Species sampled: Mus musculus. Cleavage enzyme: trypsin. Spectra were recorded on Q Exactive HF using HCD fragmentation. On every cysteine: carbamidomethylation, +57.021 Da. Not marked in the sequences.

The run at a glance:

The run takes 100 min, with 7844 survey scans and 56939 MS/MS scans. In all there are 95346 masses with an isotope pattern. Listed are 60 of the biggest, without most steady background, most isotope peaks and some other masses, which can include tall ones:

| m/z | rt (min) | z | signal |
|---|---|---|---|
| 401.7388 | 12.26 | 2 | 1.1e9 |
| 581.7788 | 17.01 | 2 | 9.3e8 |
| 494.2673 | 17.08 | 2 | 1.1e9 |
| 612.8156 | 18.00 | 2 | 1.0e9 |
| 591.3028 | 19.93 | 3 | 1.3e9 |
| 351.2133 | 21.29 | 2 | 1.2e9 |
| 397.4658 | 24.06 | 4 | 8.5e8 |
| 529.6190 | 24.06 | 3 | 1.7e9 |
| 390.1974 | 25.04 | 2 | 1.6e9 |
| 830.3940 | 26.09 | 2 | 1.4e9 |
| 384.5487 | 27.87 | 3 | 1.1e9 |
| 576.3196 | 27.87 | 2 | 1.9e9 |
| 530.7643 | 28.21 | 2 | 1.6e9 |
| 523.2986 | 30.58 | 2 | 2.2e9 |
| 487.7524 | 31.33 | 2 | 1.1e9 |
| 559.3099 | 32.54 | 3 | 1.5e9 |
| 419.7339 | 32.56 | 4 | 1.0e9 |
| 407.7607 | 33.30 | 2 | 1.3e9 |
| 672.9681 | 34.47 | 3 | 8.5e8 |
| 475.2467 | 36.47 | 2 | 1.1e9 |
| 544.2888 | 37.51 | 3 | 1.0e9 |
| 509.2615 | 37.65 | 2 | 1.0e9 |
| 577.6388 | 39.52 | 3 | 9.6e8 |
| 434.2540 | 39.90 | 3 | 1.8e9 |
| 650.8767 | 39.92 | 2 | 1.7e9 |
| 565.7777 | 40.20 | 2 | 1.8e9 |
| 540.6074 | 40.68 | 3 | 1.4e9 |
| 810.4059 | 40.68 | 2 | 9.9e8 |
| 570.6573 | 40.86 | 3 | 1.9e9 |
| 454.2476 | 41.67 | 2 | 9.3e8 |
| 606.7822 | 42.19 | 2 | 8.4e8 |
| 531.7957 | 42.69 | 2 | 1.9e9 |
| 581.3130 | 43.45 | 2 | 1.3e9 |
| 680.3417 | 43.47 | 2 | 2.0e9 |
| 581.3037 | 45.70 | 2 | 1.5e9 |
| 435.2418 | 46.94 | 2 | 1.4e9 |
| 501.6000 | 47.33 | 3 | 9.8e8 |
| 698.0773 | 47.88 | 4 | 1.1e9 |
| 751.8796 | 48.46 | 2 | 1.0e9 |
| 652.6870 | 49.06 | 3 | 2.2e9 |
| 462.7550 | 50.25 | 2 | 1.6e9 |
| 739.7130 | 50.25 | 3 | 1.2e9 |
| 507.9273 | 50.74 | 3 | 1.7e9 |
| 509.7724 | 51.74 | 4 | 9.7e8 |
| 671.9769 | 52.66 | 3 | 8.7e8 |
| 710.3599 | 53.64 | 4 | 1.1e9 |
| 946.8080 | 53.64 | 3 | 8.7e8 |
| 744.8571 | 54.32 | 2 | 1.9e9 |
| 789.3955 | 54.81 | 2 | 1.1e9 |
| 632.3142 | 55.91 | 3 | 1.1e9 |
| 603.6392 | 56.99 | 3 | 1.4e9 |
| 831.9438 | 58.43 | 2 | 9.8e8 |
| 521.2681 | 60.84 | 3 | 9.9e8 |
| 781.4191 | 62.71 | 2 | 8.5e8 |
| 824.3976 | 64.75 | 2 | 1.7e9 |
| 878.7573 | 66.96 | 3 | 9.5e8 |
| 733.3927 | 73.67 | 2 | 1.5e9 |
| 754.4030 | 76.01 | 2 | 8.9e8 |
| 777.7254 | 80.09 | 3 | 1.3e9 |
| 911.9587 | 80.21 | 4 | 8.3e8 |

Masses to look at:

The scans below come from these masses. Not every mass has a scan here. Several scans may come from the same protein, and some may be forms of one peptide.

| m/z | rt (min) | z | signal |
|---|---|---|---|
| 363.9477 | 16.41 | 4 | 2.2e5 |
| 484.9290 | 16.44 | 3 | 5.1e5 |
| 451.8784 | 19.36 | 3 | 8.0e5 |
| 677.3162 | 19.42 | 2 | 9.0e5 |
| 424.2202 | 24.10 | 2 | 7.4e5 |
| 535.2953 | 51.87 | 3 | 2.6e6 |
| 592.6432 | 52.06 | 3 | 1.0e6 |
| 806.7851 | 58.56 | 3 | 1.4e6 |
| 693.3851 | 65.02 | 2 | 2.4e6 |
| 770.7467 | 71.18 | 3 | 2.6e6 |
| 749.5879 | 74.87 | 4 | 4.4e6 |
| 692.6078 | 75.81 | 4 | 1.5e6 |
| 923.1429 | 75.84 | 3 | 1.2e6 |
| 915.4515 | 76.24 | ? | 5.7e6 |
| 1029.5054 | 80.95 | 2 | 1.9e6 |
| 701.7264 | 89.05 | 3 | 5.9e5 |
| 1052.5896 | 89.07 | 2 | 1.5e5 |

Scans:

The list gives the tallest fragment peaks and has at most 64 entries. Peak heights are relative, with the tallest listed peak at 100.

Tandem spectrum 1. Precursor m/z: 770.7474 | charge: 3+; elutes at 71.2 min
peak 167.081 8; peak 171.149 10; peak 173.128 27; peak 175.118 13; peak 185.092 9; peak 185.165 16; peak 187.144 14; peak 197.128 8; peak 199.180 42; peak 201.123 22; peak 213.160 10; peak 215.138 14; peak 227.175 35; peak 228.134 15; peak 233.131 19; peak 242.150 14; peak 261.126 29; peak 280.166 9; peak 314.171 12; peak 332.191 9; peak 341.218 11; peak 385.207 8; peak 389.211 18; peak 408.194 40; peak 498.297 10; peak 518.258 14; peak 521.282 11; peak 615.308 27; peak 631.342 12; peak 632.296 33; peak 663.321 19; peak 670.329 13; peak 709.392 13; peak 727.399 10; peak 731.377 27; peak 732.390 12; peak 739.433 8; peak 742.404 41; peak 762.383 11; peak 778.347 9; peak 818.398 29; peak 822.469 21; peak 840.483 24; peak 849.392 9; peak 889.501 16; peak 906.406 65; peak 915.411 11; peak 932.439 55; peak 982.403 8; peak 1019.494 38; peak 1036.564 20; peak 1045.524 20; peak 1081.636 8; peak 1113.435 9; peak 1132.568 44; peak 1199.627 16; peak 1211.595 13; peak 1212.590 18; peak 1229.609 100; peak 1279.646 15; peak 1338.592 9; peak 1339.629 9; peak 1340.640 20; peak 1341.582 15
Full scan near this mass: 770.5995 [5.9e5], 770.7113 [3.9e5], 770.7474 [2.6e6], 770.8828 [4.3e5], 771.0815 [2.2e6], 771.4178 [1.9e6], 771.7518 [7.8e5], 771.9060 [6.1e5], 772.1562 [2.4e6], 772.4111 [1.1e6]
Annotation: y3 332.19, y4 389.21, y5 518.26, y6 632.30, y7 731.38, y8 818.40, y9 932.44, y10 1045.52, y11 1132.57, y12 1229.61, y12 2+ 615.31, b2 227.18, b5 498.30, b7 739.43, b8 840.48, b10 1081.64, y9-NH3 915.41, y12-H2O 1211.60, y12-NH3 1212.59, y13-NH3 1340.64, y13-H2O 2+ 670.33, b8-H2O 822.47, a2 199.18, PS-H2O internal 167.08, SL-CO internal 173.13, PS internal 185.09, LV-CO internal 185.17, TI-CO internal 187.14, TI-H2O internal 197.13, SL internal 201.12, LV internal 213.16, TI internal 215.14, LN internal 228.13, IQ internal 242.15, LVGD internal 385.21
Match: LLVGDIQTIQPSLNSVNEGGQK (confidence 99%)

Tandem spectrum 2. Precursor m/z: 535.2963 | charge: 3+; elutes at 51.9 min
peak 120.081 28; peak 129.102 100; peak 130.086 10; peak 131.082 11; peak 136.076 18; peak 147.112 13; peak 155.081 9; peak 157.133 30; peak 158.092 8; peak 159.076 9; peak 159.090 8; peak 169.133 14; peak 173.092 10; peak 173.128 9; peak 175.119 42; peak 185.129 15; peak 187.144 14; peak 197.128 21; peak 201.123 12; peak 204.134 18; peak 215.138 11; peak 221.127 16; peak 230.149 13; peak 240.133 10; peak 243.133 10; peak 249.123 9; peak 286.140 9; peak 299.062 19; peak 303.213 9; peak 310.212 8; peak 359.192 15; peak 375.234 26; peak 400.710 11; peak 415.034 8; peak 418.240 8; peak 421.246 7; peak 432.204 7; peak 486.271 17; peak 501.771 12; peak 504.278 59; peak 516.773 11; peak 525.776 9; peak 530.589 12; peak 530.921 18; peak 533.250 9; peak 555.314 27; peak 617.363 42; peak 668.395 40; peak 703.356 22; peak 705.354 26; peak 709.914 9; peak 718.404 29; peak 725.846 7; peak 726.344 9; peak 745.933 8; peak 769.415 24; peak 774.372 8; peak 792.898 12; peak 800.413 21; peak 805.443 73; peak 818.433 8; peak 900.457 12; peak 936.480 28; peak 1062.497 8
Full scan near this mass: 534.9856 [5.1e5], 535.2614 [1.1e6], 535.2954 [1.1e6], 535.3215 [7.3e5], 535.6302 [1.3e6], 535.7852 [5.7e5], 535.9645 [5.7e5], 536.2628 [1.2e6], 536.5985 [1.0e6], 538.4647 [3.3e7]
Annotation: y1 175.12, y3 375.23, y4 504.28, y5 617.36, y6 718.40, y7 805.44, y8 936.48, b2 230.15, b3 359.19, b5 555.31, b6 668.40, y1-NH3 158.09, y4-H2O 486.27, y9-NH3 2+ 516.77, PVI internal 310.21
Match: TKEPVIMSTLETVR (confidence 99%)

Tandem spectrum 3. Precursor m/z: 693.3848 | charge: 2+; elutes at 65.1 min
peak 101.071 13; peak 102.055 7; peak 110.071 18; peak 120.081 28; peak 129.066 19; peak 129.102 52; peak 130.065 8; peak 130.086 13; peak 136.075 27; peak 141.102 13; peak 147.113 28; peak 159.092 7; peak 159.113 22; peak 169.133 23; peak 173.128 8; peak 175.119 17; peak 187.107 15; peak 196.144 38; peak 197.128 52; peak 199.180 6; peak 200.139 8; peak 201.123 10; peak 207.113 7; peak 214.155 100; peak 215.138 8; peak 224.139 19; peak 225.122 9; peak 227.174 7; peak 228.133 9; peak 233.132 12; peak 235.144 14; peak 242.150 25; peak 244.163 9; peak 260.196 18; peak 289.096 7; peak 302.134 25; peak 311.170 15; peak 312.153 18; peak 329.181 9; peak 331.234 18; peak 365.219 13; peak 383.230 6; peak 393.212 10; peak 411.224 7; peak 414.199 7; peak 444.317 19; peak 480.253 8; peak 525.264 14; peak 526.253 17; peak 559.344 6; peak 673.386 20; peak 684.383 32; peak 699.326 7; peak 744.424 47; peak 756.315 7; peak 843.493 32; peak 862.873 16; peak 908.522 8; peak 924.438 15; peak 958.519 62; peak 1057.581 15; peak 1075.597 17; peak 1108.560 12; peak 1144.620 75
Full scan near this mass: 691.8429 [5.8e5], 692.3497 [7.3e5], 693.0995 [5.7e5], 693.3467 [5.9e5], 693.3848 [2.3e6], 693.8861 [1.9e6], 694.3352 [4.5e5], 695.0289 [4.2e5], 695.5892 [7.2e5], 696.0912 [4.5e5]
Annotation: y1 147.11, y2 260.20, y3 331.23, y4 444.32, y5 559.34, y6 673.39, y7 744.42, y8 843.49, y9 958.52, y10 1057.58, y11 1144.62, b2 242.15, b3 329.18, y1-H2O 129.10, y1-NH3 130.09, b2-H2O 224.14, b2-NH3 225.12, b3-H2O 311.17, b3-NH3 312.15, b4-NH3 411.22, b5-H2O 525.26, b5-NH3 526.25, b9-H2O 924.44, b11-H2O 1108.56, a1 101.07, a2 214.16, parent-H2O 2+ 684.38, SV-CO internal 159.11, IS-CO internal 173.13, SV internal 187.11, IS internal 201.12, SVD internal 302.13, ANDL internal 414.20
Match: QISVDVANDLALK (confidence 99%)

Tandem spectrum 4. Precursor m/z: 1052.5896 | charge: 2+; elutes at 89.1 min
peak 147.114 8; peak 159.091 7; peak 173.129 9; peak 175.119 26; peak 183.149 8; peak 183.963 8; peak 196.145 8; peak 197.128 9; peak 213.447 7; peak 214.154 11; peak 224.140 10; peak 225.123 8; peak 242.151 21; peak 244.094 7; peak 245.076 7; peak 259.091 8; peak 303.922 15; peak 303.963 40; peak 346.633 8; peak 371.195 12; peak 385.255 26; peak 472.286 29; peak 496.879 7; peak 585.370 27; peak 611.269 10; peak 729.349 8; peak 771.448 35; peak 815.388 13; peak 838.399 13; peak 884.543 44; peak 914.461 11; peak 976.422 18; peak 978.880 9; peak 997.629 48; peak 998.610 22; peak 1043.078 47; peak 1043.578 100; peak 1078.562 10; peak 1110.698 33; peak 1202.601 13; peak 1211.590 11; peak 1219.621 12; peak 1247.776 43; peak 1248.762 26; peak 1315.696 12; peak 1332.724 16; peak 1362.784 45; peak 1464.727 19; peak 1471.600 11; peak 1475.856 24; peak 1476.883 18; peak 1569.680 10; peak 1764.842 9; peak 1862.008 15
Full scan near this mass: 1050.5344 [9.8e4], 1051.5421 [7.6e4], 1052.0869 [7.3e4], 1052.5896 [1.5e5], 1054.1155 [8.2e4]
Annotation: y1 175.12, y3 385.26, y4 472.29, y5 585.37, y6 771.45, y7 884.54, y8 997.63, y9 1110.70, y10 1247.78, y11 1362.78, y12 1475.86, y15 1862.01, b2 242.15, b3 371.20, b10 1219.62, b11 1332.72, b2-H2O 224.14, b2-NH3 225.12, b5-NH3 611.27, b7-H2O 838.40, b8-NH3 976.42, b10-NH3 1202.60, b11-NH3 1315.70, a2 214.15, parent-H2O 2+ 1043.08, parent-NH3 2+ 1043.58, EE internal 259.09, Imm-W 159.09
Match: QLEEQLDHLLLWLSPIR as its M+1 isotope (confidence 99%)

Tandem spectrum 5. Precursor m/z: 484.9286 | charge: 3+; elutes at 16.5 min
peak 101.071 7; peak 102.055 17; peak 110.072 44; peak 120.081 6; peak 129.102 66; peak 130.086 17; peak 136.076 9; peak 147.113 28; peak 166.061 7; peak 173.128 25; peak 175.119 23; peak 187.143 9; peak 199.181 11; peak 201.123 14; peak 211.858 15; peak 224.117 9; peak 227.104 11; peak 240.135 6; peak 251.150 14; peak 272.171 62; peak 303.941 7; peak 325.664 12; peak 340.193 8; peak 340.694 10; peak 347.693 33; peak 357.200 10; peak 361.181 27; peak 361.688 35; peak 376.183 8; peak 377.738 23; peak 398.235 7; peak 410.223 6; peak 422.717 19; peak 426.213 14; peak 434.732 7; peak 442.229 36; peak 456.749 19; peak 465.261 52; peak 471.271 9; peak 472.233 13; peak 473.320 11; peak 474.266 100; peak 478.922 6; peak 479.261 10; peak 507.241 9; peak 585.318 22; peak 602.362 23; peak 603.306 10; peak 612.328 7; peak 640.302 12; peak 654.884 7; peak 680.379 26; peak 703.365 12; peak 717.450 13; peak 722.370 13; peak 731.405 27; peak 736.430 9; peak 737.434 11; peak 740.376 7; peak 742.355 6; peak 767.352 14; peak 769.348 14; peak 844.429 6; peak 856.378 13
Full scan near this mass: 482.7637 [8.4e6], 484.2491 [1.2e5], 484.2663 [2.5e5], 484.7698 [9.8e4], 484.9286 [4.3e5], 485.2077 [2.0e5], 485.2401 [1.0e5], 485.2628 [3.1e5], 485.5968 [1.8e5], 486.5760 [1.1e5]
Annotation: y1 147.11, y4 473.32, y5 602.36, y6 731.41, y7 2+ 434.73, b3 472.23, b4 585.32, b5 722.37, b5 2+ 361.69, b6 2+ 426.21, y1-H2O 129.10, y1-NH3 130.09, y6-H2O 2+ 357.20, parent-H2O 3+ 478.92, parent-NH3 3+ 479.26, Imm-E 102.06, Imm-H 110.07
Match: WRELHEEAVRK (confidence 99%)

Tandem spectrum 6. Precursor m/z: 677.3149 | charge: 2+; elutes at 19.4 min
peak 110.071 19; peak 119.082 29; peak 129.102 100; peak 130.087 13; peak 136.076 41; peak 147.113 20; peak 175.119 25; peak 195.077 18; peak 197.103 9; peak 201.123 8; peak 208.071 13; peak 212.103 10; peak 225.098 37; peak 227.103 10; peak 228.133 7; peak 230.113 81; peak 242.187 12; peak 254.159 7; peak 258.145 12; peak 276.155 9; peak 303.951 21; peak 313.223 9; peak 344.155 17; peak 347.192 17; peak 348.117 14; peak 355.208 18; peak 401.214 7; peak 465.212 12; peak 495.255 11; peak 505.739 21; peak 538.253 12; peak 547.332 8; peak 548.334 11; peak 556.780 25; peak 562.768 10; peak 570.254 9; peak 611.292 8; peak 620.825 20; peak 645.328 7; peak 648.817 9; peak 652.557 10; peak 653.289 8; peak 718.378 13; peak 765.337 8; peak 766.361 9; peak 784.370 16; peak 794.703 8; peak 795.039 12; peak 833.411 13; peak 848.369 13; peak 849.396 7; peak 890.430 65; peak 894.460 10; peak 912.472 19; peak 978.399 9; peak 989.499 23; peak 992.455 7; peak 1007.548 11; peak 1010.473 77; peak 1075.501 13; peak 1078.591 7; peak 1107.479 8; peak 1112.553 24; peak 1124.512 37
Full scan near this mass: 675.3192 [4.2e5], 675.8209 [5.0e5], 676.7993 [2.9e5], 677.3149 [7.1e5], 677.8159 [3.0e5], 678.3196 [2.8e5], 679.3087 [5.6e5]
Annotation: y1 147.11, y3 355.21, y6 784.37, y8 1010.47, y8 2+ 505.74, y9 1124.51, y9 2+ 562.77, b2 230.11, b3 344.16, b5 570.25, y1-H2O 129.10, y1-NH3 130.09, y2-NH3 201.12, y6-H2O 766.36, y8-H2O 992.46, y9-NH3 1107.48, b2-H2O 212.10, Imm-H 110.07
Match: TQNPENWEHAK (confidence 99%)

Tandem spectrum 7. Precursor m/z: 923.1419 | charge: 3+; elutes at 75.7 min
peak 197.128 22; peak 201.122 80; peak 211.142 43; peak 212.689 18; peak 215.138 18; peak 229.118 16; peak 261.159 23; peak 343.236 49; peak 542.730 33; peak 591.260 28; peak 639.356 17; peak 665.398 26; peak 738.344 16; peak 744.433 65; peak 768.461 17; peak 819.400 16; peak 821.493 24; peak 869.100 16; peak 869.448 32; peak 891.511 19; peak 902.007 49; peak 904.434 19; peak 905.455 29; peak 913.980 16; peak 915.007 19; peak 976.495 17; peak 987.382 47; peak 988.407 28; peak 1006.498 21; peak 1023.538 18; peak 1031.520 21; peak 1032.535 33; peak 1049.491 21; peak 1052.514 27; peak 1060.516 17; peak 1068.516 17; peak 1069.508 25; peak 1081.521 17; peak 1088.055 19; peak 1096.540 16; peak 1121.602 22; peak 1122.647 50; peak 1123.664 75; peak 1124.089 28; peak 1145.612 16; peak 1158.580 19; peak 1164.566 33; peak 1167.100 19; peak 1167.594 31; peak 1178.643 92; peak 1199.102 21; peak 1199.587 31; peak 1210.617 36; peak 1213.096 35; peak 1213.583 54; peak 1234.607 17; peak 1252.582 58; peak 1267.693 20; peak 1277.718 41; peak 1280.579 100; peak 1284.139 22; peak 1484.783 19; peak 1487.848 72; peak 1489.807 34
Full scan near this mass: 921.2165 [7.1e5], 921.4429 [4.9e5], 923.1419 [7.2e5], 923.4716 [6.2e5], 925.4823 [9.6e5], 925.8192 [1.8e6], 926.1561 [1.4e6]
Annotation: y3 343.24, y6 665.40, y7 821.49, y9 1121.60, y10 1178.64, y11 1277.72, y11 2+ 639.36, y13 1487.85, y13 2+ 744.43, y18 2+ 1023.54, y19 2+ 1088.06, y21 2+ 1167.10, y22 2+ 1210.62, y23 2+ 1284.14, b2 201.12, b12 1280.58, b22 2+ 1213.10, y21-NH3 2+ 1158.58, a12 1252.58, y21 2+ 13C 1167.59
Match: SLFSSAENEPPVPLVGNWRPPQPVK, carrying a sodium ion in place of a proton (+21.982 Da) at an undetermined site (confidence 90%)

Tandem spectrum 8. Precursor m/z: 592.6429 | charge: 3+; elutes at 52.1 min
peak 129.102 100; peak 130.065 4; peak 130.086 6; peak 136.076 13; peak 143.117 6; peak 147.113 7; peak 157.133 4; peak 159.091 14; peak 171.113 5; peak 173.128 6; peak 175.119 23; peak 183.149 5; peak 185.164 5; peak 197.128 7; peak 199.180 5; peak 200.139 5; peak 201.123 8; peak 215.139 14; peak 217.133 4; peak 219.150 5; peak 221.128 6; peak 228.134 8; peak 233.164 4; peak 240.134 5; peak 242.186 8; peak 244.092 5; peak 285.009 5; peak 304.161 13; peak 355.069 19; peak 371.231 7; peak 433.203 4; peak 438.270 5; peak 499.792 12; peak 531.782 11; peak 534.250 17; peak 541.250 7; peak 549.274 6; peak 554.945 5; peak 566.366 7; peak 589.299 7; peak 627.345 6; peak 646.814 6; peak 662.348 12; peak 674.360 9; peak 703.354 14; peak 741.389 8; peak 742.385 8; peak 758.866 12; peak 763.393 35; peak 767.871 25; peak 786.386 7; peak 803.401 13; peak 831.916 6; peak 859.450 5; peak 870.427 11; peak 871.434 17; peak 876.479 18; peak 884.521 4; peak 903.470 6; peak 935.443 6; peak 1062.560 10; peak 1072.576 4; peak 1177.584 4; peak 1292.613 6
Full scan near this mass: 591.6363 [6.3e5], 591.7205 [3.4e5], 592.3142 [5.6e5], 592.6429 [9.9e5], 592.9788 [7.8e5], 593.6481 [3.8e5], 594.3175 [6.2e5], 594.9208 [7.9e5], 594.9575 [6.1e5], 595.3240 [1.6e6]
Annotation: y1 175.12, y2 304.16, y3 433.20, y4 534.25, y5 662.35, y6 763.39, y7 876.48, y8 1062.56, y8 2+ 531.78, y9 1177.58, y9 2+ 589.30, y10 1292.61, y10 2+ 646.81, y11 2+ 703.35, y12 2+ 767.87, y13 2+ 831.92, y13 3+ 554.95, b2 242.19, b3 371.23, y7-NH3 859.45, y12-H2O 2+ 758.87, b9-NH3 2+ 549.27, Imm-W 159.09
Match: LKELDDWLTKTEER (confidence 99%)
Apparently also in the isolation window: VRELENEVENEQKR, 3+, precursor 591.31. Ions: b5 627.35, y5 674.36, b6 741.39, y6 803.40, b7 870.43

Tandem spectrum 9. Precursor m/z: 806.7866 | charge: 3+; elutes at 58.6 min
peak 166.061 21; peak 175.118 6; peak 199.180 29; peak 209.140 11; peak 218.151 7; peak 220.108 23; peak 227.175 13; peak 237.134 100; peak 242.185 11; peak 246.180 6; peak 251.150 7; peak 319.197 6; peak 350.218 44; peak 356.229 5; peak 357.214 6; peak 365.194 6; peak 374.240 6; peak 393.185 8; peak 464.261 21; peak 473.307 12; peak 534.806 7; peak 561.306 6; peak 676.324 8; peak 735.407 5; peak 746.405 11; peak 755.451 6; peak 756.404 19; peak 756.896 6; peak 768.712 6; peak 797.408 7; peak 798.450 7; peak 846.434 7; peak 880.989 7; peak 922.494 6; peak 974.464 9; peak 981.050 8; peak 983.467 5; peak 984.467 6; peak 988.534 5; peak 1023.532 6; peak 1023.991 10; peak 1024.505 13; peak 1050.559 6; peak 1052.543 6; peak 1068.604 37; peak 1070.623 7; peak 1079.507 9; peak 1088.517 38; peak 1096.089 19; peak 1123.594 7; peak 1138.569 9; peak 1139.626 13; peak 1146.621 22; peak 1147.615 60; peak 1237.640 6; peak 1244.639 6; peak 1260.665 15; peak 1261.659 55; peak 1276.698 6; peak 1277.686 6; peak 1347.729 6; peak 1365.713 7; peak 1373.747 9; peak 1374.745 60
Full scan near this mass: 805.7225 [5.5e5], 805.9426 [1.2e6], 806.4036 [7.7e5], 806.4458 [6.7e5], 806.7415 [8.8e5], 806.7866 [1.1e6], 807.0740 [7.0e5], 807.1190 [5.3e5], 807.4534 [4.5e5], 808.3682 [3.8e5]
Annotation: y10 1068.60, y10 2+ 534.81, y11 1139.63, y12 1276.70, y13 1347.73, y17 2+ 880.99, y19 2+ 981.05, y21 2+ 1096.09, b2 227.18, b10 1070.62, b12-NH3 1261.66, a2 199.18
Match: LLTETVNSVIAHAPPSAQEALKK as its M+1 isotope (confidence 90%)

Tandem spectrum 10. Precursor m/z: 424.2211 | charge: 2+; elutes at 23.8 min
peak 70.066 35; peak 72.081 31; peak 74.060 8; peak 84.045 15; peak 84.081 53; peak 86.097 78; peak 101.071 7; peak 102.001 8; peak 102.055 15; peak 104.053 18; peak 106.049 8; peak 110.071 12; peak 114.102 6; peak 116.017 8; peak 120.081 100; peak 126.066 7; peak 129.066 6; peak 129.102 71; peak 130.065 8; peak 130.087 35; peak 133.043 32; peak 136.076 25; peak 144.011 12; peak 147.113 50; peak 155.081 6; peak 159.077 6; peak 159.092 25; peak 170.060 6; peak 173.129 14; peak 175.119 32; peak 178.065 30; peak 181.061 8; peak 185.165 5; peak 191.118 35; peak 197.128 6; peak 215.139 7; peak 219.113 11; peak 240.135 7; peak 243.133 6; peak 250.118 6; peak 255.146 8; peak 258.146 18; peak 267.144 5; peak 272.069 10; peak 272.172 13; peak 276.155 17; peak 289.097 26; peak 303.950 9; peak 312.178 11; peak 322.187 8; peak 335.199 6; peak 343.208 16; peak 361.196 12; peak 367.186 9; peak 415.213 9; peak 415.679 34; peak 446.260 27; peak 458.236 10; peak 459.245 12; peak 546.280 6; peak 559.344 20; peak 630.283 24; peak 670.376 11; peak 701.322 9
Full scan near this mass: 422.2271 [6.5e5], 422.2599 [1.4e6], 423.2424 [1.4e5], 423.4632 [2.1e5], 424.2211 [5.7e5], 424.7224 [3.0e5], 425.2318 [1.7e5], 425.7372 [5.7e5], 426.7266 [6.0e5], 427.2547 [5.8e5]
Annotation: y1 147.11, y2 276.16, y4 446.26, y5 559.34, b2 289.10, b6 701.32, y1-H2O 129.10, y1-NH3 130.09, y2-H2O 258.15, y6-NH3 670.38, y6-H2O 2+ 335.20, b2-NH3 272.07, a1 133.04, parent-H2O 2+ 415.21, Imm-E-H2O 84.05, Imm-K-NH3 84.08, Imm-L/I 86.10, Imm-Q 101.07, Imm-E 102.06
Match: CQLGIEK (confidence 98%)

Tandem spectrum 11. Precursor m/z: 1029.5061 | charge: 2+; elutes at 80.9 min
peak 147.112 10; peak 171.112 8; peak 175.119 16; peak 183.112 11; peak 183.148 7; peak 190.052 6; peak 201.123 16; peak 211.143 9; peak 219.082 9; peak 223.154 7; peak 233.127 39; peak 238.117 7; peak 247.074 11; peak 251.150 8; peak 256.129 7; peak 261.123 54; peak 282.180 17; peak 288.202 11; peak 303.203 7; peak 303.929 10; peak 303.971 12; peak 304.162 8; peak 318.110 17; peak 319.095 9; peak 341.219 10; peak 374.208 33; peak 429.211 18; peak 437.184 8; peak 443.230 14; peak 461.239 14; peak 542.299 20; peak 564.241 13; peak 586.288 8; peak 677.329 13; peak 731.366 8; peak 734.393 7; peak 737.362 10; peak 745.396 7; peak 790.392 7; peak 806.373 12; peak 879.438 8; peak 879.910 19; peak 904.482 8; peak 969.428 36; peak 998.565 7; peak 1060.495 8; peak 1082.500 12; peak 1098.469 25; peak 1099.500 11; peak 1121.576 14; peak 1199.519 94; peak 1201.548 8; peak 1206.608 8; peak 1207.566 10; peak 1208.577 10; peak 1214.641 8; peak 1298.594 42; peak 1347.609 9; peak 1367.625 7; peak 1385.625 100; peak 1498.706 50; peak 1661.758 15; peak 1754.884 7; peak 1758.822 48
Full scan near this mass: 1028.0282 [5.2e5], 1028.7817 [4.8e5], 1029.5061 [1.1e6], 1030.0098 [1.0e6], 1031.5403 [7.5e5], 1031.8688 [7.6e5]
Annotation: y1 175.12, y2 304.16, y4 564.24, y5 677.33, y6 806.37, y7 969.43, y8 1098.47, y9 1199.52, y10 1298.59, y11 1385.63, y12 1498.71, y13 1661.76, y14 1758.82, y14 2+ 879.91, b2 201.12, y11-H2O 1367.63, b2-H2O 183.11, b3-H2O 282.18, b5-H2O 542.30, PY-CO internal 233.13, PY internal 261.12, PYL internal 374.21, PYLS internal 461.24
Match: LSVPYLSVTEYEIMEER (confidence 99%)

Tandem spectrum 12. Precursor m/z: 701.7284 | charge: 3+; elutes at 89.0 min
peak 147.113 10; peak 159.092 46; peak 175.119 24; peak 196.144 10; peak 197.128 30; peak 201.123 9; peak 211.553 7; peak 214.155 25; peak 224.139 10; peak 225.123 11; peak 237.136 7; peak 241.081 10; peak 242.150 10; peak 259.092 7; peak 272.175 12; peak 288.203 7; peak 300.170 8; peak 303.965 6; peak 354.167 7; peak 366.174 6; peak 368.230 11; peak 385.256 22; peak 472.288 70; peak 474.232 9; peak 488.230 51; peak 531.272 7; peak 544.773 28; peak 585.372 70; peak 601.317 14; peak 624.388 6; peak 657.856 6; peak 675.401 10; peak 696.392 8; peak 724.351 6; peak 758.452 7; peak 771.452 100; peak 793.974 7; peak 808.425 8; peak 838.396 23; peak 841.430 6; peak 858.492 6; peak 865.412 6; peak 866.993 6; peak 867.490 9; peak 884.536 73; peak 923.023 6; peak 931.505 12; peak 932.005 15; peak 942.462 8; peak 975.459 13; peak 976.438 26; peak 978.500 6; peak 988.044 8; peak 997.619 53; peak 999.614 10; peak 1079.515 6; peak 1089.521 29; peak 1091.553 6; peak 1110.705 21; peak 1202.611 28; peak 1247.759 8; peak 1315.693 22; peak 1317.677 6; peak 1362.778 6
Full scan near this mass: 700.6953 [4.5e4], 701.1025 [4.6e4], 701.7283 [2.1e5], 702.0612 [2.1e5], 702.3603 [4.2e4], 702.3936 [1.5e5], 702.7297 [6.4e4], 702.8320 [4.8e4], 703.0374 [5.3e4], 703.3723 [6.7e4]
Annotation: y1 175.12, y2 288.20, y3 385.26, y4 472.29, y5 585.37, y6 771.45, y7 884.54, y8 997.62, y9 1110.71, y10 1247.76, y10 2+ 624.39, y11 1362.78, y14 2+ 866.99, y15 2+ 931.51, b2 242.15, y3-NH3 368.23, b2-H2O 224.14, b2-NH3 225.12, b3-NH3 354.17, b6-NH3 724.35, b7-H2O 838.40, b8-H2O 975.46, b8-NH3 976.44, b8-H2O 2+ 488.23, b9-NH3 1089.52, b9-H2O 2+ 544.77, b10-NH3 1202.61, b10-H2O 2+ 601.32, b11-NH3 1315.69, b11-H2O 2+ 657.86, a2 214.16, LS internal 201.12, EE-H2O internal 241.08, EE internal 259.09, LW-CO internal 272.18, LW internal 300.17, LDH internal 366.17, Imm-W 159.09, y14 2+ 13C 867.49, y15 2+ 13C 932.01
Match: QLEEQLDHLLLWLSPIR (confidence 90%)

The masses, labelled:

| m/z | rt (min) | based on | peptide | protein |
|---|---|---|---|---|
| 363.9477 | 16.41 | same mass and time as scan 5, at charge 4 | WRELHEEAVRK | Dmd |
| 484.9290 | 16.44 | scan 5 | WRELHEEAVRK | Dmd |
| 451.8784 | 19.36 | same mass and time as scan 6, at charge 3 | TQNPENWEHAK | Dmd |
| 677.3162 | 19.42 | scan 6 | TQNPENWEHAK | Dmd |
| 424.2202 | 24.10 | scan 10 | CQLGIEK | Dmd |
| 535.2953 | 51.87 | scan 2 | TKEPVIMSTLETVR | Dmd |
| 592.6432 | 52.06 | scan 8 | LKELDDWLTKTEER | Dmd |
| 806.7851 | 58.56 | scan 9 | LLTETVNSVIAHAPPSAQEALKK as its M+1 isotope | Dmd |
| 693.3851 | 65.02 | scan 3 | QISVDVANDLALK | Dmd |
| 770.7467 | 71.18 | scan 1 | LLVGDIQTIQPSLNSVNEGGQK | Dmd |
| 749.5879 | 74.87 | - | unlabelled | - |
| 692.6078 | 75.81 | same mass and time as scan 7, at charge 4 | SLFSSAENEPPVPLVGNWRPPQPVK, carrying a sodium ion in place of a proton (+21.982 Da) at an undetermined site | Ca3 |
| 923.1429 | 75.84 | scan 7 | SLFSSAENEPPVPLVGNWRPPQPVK and a sodium ion in place of a proton (+21.982 Da), position not fixed by the fragments | Ca3 |
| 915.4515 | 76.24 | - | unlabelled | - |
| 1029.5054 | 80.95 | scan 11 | LSVPYLSVTEYEIMEER | Dmd |
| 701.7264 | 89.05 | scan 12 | QLEEQLDHLLLWLSPIR | Dmd |
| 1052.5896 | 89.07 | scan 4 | QLEEQLDHLLLWLSPIR as its M+1 isotope | Dmd |

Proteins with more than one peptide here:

- Scans 1, 2, 3, 4, 5, 6, 8, 9, 10, 11 and 12: 10 peptides of Dystrophin (Dmd, P11531). These scans cover residues 205-211, 459-472, 964-980, 1095-1116, 1218-1240, 1353-1363, 2132-2142, 2325-2341, 2627-2639 and 2850-2863 of its 3678 residues.